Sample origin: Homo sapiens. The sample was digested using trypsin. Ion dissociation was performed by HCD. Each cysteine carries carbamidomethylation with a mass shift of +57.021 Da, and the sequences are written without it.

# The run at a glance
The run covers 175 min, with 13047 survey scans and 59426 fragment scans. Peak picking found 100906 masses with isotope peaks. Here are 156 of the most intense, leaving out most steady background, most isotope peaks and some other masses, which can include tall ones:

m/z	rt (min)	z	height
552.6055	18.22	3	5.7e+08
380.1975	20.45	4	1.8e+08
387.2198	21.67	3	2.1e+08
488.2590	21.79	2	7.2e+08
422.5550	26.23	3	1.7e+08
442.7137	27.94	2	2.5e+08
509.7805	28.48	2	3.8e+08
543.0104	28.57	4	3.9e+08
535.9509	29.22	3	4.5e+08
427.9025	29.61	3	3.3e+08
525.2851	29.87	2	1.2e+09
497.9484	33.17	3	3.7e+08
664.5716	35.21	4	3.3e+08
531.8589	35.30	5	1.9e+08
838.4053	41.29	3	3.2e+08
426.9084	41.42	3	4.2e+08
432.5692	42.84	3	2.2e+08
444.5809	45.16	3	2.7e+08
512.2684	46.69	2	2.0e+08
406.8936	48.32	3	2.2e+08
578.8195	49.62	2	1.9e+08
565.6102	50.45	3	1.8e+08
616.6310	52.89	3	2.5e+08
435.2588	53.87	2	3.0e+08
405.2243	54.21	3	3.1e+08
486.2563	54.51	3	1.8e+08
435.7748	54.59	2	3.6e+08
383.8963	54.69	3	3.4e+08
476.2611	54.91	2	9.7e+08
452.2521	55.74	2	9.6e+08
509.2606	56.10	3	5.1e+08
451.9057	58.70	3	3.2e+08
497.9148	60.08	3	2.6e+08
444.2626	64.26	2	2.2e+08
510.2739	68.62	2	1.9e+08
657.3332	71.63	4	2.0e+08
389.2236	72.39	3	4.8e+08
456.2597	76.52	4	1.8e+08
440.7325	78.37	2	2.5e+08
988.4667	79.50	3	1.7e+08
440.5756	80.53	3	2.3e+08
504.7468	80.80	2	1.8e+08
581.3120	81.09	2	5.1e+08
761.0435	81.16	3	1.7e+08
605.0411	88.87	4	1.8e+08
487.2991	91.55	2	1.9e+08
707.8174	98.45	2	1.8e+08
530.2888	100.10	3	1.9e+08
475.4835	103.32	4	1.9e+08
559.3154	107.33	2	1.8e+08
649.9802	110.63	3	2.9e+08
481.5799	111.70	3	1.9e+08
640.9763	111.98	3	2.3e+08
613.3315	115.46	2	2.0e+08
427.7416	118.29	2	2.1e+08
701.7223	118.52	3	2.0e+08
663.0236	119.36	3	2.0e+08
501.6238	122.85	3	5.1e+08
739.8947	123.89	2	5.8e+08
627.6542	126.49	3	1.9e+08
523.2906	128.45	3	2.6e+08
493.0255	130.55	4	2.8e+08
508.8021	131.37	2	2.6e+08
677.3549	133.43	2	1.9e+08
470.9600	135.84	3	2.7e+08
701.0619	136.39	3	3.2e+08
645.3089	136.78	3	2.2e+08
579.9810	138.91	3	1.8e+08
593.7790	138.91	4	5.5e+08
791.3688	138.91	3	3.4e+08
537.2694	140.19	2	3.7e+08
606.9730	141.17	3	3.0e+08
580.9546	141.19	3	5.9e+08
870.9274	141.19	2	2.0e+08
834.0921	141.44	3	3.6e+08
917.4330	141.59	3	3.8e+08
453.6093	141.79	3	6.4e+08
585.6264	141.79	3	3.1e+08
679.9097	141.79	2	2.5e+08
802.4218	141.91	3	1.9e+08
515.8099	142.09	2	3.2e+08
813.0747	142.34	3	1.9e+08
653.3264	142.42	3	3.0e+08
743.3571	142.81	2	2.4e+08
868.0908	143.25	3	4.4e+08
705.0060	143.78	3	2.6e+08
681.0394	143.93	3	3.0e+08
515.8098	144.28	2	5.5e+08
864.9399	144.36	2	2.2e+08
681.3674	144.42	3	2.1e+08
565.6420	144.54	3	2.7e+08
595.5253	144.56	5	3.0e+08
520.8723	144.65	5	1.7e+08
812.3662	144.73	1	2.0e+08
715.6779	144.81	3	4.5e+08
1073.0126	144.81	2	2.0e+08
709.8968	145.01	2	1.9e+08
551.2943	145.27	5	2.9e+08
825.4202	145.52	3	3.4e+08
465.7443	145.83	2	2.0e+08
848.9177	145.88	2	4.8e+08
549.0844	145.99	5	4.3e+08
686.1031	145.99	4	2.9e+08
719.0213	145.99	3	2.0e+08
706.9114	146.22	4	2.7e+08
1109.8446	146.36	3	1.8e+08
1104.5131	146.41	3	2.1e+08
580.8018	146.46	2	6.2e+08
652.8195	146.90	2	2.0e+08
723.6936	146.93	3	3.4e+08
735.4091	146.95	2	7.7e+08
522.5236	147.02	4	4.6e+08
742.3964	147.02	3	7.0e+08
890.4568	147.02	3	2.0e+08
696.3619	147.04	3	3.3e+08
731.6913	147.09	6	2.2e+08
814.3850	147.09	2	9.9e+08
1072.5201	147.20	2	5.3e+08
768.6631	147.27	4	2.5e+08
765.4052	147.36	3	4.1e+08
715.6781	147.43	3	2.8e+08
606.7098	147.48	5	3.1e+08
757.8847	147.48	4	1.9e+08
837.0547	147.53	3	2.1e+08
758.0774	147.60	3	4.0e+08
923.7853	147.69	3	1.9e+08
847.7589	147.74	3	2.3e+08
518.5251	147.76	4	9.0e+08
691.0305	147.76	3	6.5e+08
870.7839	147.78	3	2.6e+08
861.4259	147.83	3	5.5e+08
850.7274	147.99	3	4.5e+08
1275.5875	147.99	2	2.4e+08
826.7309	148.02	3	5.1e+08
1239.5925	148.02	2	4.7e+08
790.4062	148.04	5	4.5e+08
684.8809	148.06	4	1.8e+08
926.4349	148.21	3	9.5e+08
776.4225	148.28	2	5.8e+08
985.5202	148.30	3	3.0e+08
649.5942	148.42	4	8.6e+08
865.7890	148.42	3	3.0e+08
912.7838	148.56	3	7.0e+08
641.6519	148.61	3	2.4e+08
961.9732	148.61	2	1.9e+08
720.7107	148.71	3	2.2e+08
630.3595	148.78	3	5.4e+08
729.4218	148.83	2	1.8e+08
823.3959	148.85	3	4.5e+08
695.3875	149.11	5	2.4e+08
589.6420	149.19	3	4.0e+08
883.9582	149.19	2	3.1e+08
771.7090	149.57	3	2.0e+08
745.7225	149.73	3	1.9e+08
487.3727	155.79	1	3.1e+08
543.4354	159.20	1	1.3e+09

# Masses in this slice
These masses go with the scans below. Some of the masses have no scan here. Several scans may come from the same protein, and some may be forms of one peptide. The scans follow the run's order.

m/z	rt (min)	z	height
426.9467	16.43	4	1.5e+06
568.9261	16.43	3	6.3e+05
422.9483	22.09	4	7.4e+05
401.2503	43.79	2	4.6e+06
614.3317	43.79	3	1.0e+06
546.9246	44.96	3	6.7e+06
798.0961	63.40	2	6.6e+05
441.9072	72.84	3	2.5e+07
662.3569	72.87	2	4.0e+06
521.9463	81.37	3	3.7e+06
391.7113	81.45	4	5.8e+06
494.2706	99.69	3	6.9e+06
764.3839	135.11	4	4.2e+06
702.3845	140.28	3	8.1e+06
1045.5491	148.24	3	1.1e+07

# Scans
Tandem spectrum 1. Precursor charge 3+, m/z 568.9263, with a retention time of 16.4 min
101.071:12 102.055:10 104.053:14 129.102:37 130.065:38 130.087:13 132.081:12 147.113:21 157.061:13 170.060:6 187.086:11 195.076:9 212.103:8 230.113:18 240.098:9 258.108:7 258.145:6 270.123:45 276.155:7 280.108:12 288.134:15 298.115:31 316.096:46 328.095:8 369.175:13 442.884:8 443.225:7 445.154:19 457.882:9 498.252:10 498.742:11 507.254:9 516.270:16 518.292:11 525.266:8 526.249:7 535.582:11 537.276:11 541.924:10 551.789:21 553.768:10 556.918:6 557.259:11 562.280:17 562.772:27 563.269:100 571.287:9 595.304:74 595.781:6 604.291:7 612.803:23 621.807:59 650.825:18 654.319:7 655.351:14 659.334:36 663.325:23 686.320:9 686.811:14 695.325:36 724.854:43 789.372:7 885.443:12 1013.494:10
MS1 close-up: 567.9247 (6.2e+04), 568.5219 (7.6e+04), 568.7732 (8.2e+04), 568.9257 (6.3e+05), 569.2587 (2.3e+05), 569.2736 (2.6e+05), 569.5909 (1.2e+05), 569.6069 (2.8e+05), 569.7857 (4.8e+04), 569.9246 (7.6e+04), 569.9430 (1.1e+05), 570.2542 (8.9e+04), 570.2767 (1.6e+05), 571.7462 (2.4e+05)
Shortlist:
* EWM(+15.99)TQQTEHNKEK, 0.99
Peak assignments: [(147.113, "y1"), (276.155, "y2"), (518.292, "y4"), (655.351, "y5"), (885.443, "y7"), (443.225, "y7++"), (1013.494, "y8"), (507.254, "y8++"), (571.287, "y9++"), (621.807, "y10++"), (695.325, "y11++"), (129.102, "y1-H2O"), (130.087, "y1-NH3"), (258.145, "y2-H2O"), (498.252, "y8-H2O++"), (498.742, "y8-NH3++"), (562.280, "y9-H2O++"), (562.772, "y9-NH3++"), (612.803, "y10-H2O++"), (663.325, "y11-CH4SO++"), (686.320, "y11-H2O++"), (686.811, "y11-NH3++"), (298.115, "b2-H2O"), (445.154, "b3-H2O"), (102.055, "a1"), (288.134, "a2"), (101.071, "immonium Q"), (104.053, "immonium M")]

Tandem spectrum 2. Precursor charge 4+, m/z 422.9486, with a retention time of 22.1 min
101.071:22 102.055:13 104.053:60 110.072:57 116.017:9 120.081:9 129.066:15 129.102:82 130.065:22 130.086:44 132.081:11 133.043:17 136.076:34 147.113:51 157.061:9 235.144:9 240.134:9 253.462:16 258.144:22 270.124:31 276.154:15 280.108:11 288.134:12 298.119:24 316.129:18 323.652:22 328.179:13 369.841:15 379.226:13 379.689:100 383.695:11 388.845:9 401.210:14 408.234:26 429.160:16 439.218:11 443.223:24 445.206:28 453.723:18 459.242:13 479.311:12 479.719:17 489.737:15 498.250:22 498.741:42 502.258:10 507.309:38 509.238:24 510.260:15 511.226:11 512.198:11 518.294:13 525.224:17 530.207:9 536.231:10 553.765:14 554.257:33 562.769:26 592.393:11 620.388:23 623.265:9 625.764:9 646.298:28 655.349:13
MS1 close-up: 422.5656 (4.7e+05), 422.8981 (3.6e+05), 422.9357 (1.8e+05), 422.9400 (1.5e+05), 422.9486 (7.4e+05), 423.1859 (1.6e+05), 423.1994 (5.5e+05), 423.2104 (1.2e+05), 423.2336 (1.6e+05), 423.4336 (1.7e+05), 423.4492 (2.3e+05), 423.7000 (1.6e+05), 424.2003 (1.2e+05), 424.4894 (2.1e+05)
Relative to scan 1, the neutral mass is about 15.99 Da lighter. The peaks in common include scan 1's y1, y2, y4, y5 and y7++.
Shortlist:
* EWMTQQTEHNKEK, 0.99
Peak assignments: [(147.113, "y1"), (276.154, "y2"), (518.294, "y4"), (655.349, "y5"), (328.179, "y5++"), (443.223, "y7++"), (316.129, "b2"), (129.102, "y1-H2O"), (130.086, "y1-NH3"), (258.144, "y2-H2O"), (383.695, "y6-H2O++"), (498.250, "y8-H2O++"), (498.741, "y8-NH3++"), (562.769, "y9-NH3++"), (298.119, "b2-H2O"), (429.160, "b3-H2O"), (530.207, "b4-H2O"), (102.055, "a1"), (288.134, "a2"), (101.071, "immonium Q"), (104.053, "immonium M"), (110.072, "immonium H")]
Likely co-fragmented peptide: RPPGVLHCTTK (3+, m/z 422.56): b4 408.234, y4 509.238, b6 620.388, y5 646.298

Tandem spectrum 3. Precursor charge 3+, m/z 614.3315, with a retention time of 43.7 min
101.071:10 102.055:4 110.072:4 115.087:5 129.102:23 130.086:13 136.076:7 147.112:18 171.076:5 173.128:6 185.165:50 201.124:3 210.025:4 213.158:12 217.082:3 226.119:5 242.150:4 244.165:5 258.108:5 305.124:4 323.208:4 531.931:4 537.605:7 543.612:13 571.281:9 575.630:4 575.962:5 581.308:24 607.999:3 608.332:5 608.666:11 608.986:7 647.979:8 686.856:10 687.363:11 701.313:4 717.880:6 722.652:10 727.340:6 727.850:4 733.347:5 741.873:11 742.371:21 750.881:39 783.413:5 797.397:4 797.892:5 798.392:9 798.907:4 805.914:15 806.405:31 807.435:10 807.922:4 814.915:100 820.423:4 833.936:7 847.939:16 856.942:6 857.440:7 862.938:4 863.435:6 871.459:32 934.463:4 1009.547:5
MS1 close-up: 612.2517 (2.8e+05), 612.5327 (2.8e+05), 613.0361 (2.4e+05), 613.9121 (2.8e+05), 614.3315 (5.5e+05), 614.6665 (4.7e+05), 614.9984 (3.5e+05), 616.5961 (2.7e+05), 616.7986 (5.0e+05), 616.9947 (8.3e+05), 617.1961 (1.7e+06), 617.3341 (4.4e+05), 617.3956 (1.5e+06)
Shortlist:
* VLQQRPNANAVRSMEK, 0.99
Peak assignments: [(147.112, "y1"), (820.423, "y7"), (934.463, "y8"), (686.856, "y12++"), (750.881, "y13++"), (814.915, "y14++"), (543.612, "y14+++"), (871.459, "y15++"), (581.308, "y15+++"), (213.158, "b2"), (783.413, "b14++"), (847.939, "b15++"), (129.102, "y1-H2O"), (130.086, "y1-NH3"), (741.873, "y13-H2O++"), (742.371, "y13-NH3++"), (805.914, "y14-H2O++"), (806.405, "y14-NH3++"), (862.938, "y15-NH3++"), (323.208, "b3-H2O"), (185.165, "a2"), (608.332, "precursor-H2O+++"), (242.150, "internal LQ"), (101.071, "immonium Q"), (102.055, "immonium E"), (608.666, "precursor-H2O+++ isotope"), (687.363, "y12++ isotope"), (863.435, "y15-NH3++ isotope")]

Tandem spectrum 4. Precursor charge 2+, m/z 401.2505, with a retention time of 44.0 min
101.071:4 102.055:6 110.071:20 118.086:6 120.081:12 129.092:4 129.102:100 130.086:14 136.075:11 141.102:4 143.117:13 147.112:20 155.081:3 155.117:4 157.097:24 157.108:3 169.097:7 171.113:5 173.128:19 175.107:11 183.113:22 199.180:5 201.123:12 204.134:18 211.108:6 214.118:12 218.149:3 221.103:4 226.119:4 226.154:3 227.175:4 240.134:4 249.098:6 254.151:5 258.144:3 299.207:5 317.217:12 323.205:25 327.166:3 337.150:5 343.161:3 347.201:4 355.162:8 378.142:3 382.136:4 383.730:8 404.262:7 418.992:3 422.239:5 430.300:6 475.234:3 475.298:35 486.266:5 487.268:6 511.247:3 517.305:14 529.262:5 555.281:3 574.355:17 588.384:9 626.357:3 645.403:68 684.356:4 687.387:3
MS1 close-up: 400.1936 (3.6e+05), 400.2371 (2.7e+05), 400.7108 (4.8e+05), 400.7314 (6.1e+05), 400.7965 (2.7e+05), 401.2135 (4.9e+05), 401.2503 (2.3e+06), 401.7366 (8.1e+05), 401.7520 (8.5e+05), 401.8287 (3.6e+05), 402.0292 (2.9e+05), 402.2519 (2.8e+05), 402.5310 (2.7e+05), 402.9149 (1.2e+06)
Shortlist:
* GVGLATRK, 0.98
Peak assignments: [(147.112, "y1"), (404.262, "y3"), (475.298, "y4"), (588.384, "y5"), (645.403, "y6"), (323.205, "y6++"), (157.097, "b2"), (214.118, "b3"), (130.086, "y1-NH3"), (129.102, "a2"), (143.117, "internal GL-CO"), (171.113, "internal GL")]

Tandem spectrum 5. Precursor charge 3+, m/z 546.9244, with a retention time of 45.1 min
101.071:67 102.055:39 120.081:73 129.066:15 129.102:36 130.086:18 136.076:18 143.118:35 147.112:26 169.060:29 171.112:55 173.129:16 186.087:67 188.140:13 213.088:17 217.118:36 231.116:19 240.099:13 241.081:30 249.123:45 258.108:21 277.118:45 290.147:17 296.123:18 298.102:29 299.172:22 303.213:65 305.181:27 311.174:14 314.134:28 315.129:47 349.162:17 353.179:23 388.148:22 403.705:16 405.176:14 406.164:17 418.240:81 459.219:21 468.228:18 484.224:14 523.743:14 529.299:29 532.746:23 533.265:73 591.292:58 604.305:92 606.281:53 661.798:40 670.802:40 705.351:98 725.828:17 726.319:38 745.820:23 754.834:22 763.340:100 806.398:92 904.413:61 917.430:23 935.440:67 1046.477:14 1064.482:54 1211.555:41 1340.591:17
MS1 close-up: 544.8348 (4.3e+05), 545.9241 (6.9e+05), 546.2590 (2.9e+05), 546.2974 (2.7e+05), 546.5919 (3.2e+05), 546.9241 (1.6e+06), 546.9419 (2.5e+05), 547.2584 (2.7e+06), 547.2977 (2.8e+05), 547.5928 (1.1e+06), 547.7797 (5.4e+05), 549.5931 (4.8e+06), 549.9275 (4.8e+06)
Shortlist:
* LGQEFEETTADN(+0.98)RK, 0.99
Peak assignments: [(147.112, "y1"), (303.213, "y2"), (418.240, "y3"), (533.265, "y4"), (604.305, "y5"), (705.351, "y6"), (353.179, "y6++"), (806.398, "y7"), (403.705, "y7++"), (935.440, "y8"), (468.228, "y8++"), (1064.482, "y9"), (532.746, "y9++"), (1211.555, "y10"), (606.281, "y10++"), (1340.591, "y11"), (670.802, "y11++"), (763.340, "y13++"), (171.112, "b2"), (299.172, "b3"), (129.102, "y1-H2O"), (130.086, "y1-NH3"), (917.430, "y8-H2O"), (459.219, "y8-H2O++"), (1046.477, "y9-H2O"), (523.743, "y9-H2O++"), (661.798, "y11-H2O++"), (725.828, "y12-H2O++"), (726.319, "y12-NH3++"), (754.834, "y13-NH3++"), (143.118, "a2"), (186.087, "internal GQ"), (240.099, "internal QE-H2O"), (249.123, "internal EF-CO"), (258.108, "internal QE"), (277.118, "internal EF"), (315.129, "internal GQE"), (405.176, "internal QEF"), (101.071, "immonium Q"), (102.055, "immonium E"), (120.081, "immonium F")]

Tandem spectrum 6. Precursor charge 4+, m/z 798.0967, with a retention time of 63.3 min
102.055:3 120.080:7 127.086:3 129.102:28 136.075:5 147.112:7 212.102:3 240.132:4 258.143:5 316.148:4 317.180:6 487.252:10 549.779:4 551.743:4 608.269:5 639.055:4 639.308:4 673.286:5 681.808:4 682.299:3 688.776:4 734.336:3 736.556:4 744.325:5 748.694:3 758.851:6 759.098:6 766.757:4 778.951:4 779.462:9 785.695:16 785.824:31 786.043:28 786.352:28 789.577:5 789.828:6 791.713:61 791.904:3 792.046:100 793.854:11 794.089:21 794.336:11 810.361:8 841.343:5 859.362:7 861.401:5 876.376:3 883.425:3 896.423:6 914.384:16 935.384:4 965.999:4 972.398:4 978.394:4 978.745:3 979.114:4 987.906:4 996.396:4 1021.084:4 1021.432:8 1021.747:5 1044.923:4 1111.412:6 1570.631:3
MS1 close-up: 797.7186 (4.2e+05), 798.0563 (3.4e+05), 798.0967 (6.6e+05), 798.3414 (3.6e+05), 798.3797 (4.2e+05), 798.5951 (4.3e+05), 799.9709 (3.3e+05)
Shortlist:
* KEEDLEDKNNFGAEPPHQN(+0.98)GECYPNEK, 0.90
Peak assignments: [(147.112, "y1"), (487.252, "y4"), (810.361, "y6"), (996.396, "y8"), (1111.412, "y9"), (688.776, "y11++"), (1570.631, "y13"), (785.824, "y13++"), (914.384, "y16++"), (987.906, "y17++"), (1044.923, "y18++"), (1021.084, "y26+++"), (258.143, "b2"), (744.325, "b6"), (859.362, "b7"), (608.269, "b10++"), (681.808, "b11++"), (129.102, "y1-H2O"), (978.394, "y8-H2O"), (240.132, "b2-H2O"), (841.343, "b7-H2O"), (673.286, "b11-NH3++"), (793.854, "precursor-NH3++++"), (102.055, "immonium E"), (120.080, "immonium F"), (136.075, "immonium Y")]

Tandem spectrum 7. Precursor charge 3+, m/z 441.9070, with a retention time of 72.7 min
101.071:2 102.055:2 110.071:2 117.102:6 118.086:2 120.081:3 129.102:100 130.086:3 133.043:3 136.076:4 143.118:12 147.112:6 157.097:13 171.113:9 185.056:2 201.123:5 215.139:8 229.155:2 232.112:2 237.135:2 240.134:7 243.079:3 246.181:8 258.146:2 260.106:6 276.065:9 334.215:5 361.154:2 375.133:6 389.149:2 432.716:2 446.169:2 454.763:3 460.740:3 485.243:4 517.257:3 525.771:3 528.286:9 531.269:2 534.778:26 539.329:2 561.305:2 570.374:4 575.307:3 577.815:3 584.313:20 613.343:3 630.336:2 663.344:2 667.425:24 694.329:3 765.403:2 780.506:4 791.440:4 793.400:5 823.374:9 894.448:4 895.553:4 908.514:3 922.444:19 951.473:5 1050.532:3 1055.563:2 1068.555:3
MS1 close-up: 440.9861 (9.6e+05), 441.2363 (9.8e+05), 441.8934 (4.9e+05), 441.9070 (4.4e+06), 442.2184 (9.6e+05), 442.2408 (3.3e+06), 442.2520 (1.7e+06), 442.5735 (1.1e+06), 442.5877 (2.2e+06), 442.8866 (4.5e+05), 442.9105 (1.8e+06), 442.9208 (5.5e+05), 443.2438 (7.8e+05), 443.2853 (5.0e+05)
Shortlist:
* GVVCTRIYEKV, 0.99
Peak assignments: [(118.086, "y1"), (246.181, "y2"), (908.514, "y7"), (454.763, "y7++"), (1068.555, "y8"), (534.778, "y8++"), (584.313, "y9++"), (157.097, "b2"), (229.155, "y2-NH3"), (1050.532, "y8-H2O"), (525.771, "y8-H2O++"), (575.307, "y9-H2O++"), (129.102, "a2"), (232.112, "internal VC-CO"), (240.134, "internal EK-H2O"), (258.146, "internal EK"), (260.106, "internal VC"), (361.154, "internal VCT"), (517.257, "internal VCTR"), (531.269, "internal CTRI"), (102.055, "immonium E"), (133.043, "immonium C(cam)"), (136.076, "immonium Y")]
Likely co-fragmented peptide: VAVCDIPPRGLK (3+, m/z 442.25): y1 147.112, b2 171.113, y5 570.374, y6 667.425, y7 780.506, y9 1055.563

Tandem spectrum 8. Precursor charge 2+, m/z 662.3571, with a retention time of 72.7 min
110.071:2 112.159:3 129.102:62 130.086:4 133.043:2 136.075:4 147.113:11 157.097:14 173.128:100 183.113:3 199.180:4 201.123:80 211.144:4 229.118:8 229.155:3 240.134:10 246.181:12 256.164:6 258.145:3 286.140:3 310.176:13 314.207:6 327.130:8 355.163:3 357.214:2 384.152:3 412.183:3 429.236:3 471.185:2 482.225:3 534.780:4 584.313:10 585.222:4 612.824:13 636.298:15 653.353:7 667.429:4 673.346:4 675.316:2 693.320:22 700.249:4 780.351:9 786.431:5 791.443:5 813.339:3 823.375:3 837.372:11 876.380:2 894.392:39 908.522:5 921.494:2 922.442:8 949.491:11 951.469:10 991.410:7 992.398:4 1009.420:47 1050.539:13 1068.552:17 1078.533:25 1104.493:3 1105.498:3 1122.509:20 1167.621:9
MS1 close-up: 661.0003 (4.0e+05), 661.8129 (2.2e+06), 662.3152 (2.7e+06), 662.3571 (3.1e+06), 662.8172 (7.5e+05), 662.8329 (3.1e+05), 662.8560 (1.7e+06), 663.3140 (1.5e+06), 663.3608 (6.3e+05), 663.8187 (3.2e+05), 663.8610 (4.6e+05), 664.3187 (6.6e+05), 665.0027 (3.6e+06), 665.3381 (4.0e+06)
The same neutral mass as scan 7, at another charge and at about the same time. Recurring here: that scan's b2, y2, y7, y8, y8++ and y9++.
Shortlist:
* GVVCTRIYEKV, 0.98
Peak assignments: [(246.181, "y2"), (908.522, "y7"), (1068.552, "y8"), (534.780, "y8++"), (1167.621, "y9"), (584.313, "y9++"), (157.097, "b2"), (256.164, "b3"), (673.346, "b6"), (786.431, "b7"), (949.491, "b8"), (1078.533, "b9"), (229.155, "y2-NH3"), (357.214, "y3-H2O"), (1050.539, "y8-H2O"), (129.102, "a2"), (921.494, "a8"), (653.353, "precursor-H2O++"), (133.043, "immonium C(cam)"), (136.075, "immonium Y")]

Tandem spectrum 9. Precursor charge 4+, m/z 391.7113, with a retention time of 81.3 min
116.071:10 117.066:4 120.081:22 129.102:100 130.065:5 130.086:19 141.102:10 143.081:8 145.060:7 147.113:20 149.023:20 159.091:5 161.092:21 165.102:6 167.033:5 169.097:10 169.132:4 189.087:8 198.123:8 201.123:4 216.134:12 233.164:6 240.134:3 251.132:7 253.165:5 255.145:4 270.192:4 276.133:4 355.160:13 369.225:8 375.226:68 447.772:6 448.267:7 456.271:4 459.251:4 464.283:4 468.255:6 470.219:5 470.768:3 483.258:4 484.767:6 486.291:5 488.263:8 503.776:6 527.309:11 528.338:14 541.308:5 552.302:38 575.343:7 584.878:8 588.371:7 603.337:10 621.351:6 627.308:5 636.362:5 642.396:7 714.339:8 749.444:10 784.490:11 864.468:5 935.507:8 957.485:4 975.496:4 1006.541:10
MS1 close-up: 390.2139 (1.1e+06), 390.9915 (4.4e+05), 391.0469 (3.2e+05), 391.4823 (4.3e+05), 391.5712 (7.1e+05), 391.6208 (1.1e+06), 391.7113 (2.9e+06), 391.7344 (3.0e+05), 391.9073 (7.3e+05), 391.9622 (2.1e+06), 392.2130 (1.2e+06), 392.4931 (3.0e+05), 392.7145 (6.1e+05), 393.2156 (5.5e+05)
Shortlist:
* TSGSKPAADIRWFK, 0.99
Peak assignments: [(147.113, "y1"), (636.362, "y4"), (749.444, "y5"), (375.226, "y5++"), (864.468, "y6"), (935.507, "y7"), (468.255, "y7++"), (1006.541, "y8"), (503.776, "y8++"), (552.302, "y9++"), (459.251, "y12+++"), (488.263, "y13+++"), (189.087, "b2"), (129.102, "y1-H2O"), (130.086, "y1-NH3"), (161.092, "a2"), (240.134, "internal PAA"), (355.160, "internal PAAD"), (456.271, "internal IRW"), (603.337, "internal IRWF"), (120.081, "immonium F"), (159.091, "immonium W")]

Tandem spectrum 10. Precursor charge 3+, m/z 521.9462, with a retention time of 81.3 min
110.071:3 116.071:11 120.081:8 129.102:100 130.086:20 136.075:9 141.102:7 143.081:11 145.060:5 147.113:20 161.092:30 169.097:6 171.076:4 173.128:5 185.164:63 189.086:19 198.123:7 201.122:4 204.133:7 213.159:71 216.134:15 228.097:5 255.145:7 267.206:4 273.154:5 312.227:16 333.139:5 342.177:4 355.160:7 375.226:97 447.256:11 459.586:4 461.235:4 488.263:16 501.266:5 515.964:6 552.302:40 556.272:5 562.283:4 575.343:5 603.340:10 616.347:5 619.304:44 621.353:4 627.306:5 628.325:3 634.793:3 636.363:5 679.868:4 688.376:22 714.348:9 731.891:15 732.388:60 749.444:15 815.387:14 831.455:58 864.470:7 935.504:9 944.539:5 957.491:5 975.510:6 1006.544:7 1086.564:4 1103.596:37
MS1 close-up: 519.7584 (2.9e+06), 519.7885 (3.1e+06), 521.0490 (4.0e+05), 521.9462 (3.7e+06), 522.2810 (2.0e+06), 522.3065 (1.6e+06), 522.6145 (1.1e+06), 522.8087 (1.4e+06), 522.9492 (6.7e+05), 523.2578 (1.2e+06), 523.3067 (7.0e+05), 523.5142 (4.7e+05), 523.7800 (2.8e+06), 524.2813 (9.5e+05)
The same neutral mass as scan 9, at another charge and at about the same time. Shared peaks include that scan's y4, y5, y5++, y6, y7, y8, y9++ and y13+++.
Shortlist:
* TSGSKPAADIRWFK, 0.99
Peak assignments: [(147.113, "y1"), (636.363, "y4"), (749.444, "y5"), (375.226, "y5++"), (864.470, "y6"), (935.504, "y7"), (1006.544, "y8"), (1103.596, "y9"), (552.302, "y9++"), (616.347, "y10++"), (688.376, "y12++"), (731.891, "y13++"), (488.263, "y13+++"), (189.086, "b2"), (333.139, "b4"), (461.235, "b5"), (815.387, "b9"), (129.102, "y1-H2O"), (130.086, "y1-NH3"), (1086.564, "y9-NH3"), (679.868, "y12-NH3++"), (171.076, "b2-H2O"), (228.097, "b3-H2O"), (161.092, "a2"), (255.145, "internal GSK-H2O"), (273.154, "internal GSK"), (355.160, "internal PAAD"), (603.340, "internal IRWF"), (120.081, "immonium F")]
Likely co-fragmented peptide: VLVLGDSGVGK (2+, m/z 522.31): y2 204.133, b2 213.159, b3 312.227, y5 447.256, y6 562.283, y7 619.304, y8 732.388, y9 831.455, y10 944.539

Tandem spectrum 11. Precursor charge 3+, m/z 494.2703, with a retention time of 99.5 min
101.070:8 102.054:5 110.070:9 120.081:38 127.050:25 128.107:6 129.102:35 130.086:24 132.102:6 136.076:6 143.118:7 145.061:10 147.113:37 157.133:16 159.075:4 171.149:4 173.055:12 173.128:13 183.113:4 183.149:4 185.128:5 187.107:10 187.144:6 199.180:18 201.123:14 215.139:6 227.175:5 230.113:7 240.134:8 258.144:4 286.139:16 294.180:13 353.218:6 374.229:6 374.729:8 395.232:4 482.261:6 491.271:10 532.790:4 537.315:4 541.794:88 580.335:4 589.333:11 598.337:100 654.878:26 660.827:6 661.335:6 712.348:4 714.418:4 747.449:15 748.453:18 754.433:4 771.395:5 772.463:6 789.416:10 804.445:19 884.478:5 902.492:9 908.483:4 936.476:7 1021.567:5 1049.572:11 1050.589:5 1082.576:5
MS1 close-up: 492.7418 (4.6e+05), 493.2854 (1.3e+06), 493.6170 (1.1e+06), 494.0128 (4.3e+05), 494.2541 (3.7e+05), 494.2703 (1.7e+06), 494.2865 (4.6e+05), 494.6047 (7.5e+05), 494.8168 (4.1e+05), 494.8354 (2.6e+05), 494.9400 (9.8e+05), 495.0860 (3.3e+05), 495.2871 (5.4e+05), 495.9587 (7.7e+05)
Shortlist:
* GDIITIRTESTFK, 0.99
Peak assignments: [(147.113, "y1"), (294.180, "y2"), (395.232, "y3"), (482.261, "y4"), (712.348, "y6"), (491.271, "y8++"), (1082.576, "y9"), (541.794, "y9++"), (598.337, "y10++"), (654.878, "y11++"), (173.055, "b2"), (286.139, "b3"), (129.102, "y1-H2O"), (130.086, "y1-NH3"), (532.790, "y9-H2O++"), (589.333, "y10-H2O++"), (145.061, "a2"), (258.144, "a3"), (187.144, "internal IT-CO"), (199.180, "internal II-CO"), (215.139, "internal IT"), (227.175, "internal II"), (102.054, "immonium E"), (120.081, "immonium F")]

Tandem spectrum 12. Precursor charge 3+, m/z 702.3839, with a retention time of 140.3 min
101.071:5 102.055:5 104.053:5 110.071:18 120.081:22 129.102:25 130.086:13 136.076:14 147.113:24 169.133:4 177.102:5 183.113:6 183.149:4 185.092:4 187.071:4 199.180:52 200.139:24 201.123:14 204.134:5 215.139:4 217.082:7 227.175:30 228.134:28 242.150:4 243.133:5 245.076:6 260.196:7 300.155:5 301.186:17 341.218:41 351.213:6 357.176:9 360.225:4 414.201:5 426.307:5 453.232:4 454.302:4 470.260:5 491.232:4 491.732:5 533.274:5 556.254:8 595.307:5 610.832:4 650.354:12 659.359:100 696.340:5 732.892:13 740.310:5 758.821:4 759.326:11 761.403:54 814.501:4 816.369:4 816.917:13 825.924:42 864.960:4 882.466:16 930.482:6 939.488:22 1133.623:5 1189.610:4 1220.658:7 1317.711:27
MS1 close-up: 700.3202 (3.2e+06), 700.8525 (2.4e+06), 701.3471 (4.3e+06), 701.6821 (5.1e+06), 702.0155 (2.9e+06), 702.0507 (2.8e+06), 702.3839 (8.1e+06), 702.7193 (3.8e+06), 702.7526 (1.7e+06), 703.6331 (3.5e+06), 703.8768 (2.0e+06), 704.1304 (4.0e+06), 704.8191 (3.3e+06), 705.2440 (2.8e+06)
Shortlist:
* LLNLEGFPSGSQSRLSGTLK at M+1, 0.99
Peak assignments: [(147.113, "y1"), (260.196, "y2"), (1133.623, "y11"), (1220.658, "y12"), (610.832, "y12++"), (1317.711, "y13"), (659.359, "y13++"), (732.892, "y14++"), (761.403, "y15++"), (825.924, "y16++"), (882.466, "y17++"), (939.488, "y18++"), (227.175, "b2"), (341.218, "b3"), (454.302, "b4"), (129.102, "y1-H2O"), (130.086, "y1-NH3"), (201.123, "y4-NH3++"), (650.354, "y13-H2O++"), (816.917, "y16-H2O++"), (930.482, "y18-H2O++"), (199.180, "a2"), (426.307, "a4"), (185.092, "internal PS"), (187.071, "internal EG"), (200.139, "internal LN-CO"), (215.139, "internal TL"), (228.134, "internal LN"), (243.133, "internal LE"), (300.155, "internal LEG"), (357.176, "internal NLE"), (414.201, "internal NLEG"), (470.260, "internal LNLE"), (101.071, "immonium Q"), (102.055, "immonium E"), (120.081, "immonium F")]

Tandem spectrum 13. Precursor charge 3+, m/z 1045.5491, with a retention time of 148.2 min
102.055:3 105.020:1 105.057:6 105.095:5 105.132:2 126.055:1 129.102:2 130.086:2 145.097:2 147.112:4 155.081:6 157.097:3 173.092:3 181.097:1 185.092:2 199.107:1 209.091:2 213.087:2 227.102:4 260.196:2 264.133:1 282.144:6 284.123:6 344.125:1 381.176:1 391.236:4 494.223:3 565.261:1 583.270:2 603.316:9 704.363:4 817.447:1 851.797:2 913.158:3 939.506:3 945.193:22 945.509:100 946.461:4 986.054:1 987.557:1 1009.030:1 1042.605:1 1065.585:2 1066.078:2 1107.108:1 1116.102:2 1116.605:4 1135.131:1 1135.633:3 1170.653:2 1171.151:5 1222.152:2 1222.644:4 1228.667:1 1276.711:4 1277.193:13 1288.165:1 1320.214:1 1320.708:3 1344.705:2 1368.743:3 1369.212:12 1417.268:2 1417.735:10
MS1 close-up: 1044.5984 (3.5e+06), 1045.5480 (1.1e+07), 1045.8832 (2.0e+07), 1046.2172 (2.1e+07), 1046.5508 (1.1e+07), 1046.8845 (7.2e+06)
Shortlist:
* ATEPPSPDAGELSLASRLVQQGLLTPDMLK, 0.90
Peak assignments: [(147.112, "y1"), (260.196, "y2"), (391.236, "y3"), (603.316, "y5"), (704.363, "y6"), (817.447, "y7"), (987.557, "y9"), (1135.131, "y21++"), (1170.653, "y22++"), (1320.214, "y25++"), (1368.743, "y26++"), (1417.268, "y27++"), (173.092, "b2"), (583.270, "b6"), (129.102, "y1-H2O"), (130.086, "y1-NH3"), (155.081, "b2-H2O"), (284.123, "b3-H2O"), (381.176, "b4-H2O"), (565.261, "b6-H2O"), (145.097, "a2"), (102.055, "immonium E"), (1135.633, "y21++ isotope"), (1171.151, "y22++ isotope"), (1320.708, "y25++ isotope")]

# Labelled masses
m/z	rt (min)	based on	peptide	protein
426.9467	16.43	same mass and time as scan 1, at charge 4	EWM(+15.99)TQQTEHNKEK	SUPV3L1
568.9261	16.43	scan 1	EWM(+15.99)TQQTEHNKEK	SUPV3L1
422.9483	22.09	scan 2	EWMTQQTEHNKEK	SUPV3L1
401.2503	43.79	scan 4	GVGLATRK	PMP2
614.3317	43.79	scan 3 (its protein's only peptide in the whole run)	VLQQRPNANAVRSMEK	HDAC4 (rests on one peptide)
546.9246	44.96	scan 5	LGQEFEETTADN(+0.98)RK	PMP2
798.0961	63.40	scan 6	KEEDLEDKNNFGAEPPHQN(+0.98)GECYPNEK	HSPH1
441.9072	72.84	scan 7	GVVCTRIYEKV	PMP2
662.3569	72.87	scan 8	GVVCTRIYEKV	PMP2
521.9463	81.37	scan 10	TSGSKPAADIRWFK	CADM2
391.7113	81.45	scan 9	TSGSKPAADIRWFK	CADM2
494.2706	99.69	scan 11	GDIITIRTESTFK	PMP2
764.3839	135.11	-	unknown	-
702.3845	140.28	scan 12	LLNLEGFPSGSQSRLSGTLK at M+1	SUPV3L1
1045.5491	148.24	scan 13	ATEPPSPDAGELSLASRLVQQGLLTPDMLK	SUPV3L1

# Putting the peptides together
- Scans 1, 2, 12 and 13: 3 peptides of ATP-dependent RNA helicase SUPV3L1, mitochondrial (SUPV3L1, Q8IYB8). These scans cover residues 685-704, 720-749 and 754-766 of its 786 residues.
- Scans 4, 5, 7, 8 and 11: 4 peptides of Myelin P2 protein (PMP2, P02689). These scans cover residues 25-32, 47-59, 67-80 and 122-132 of its 132 residues.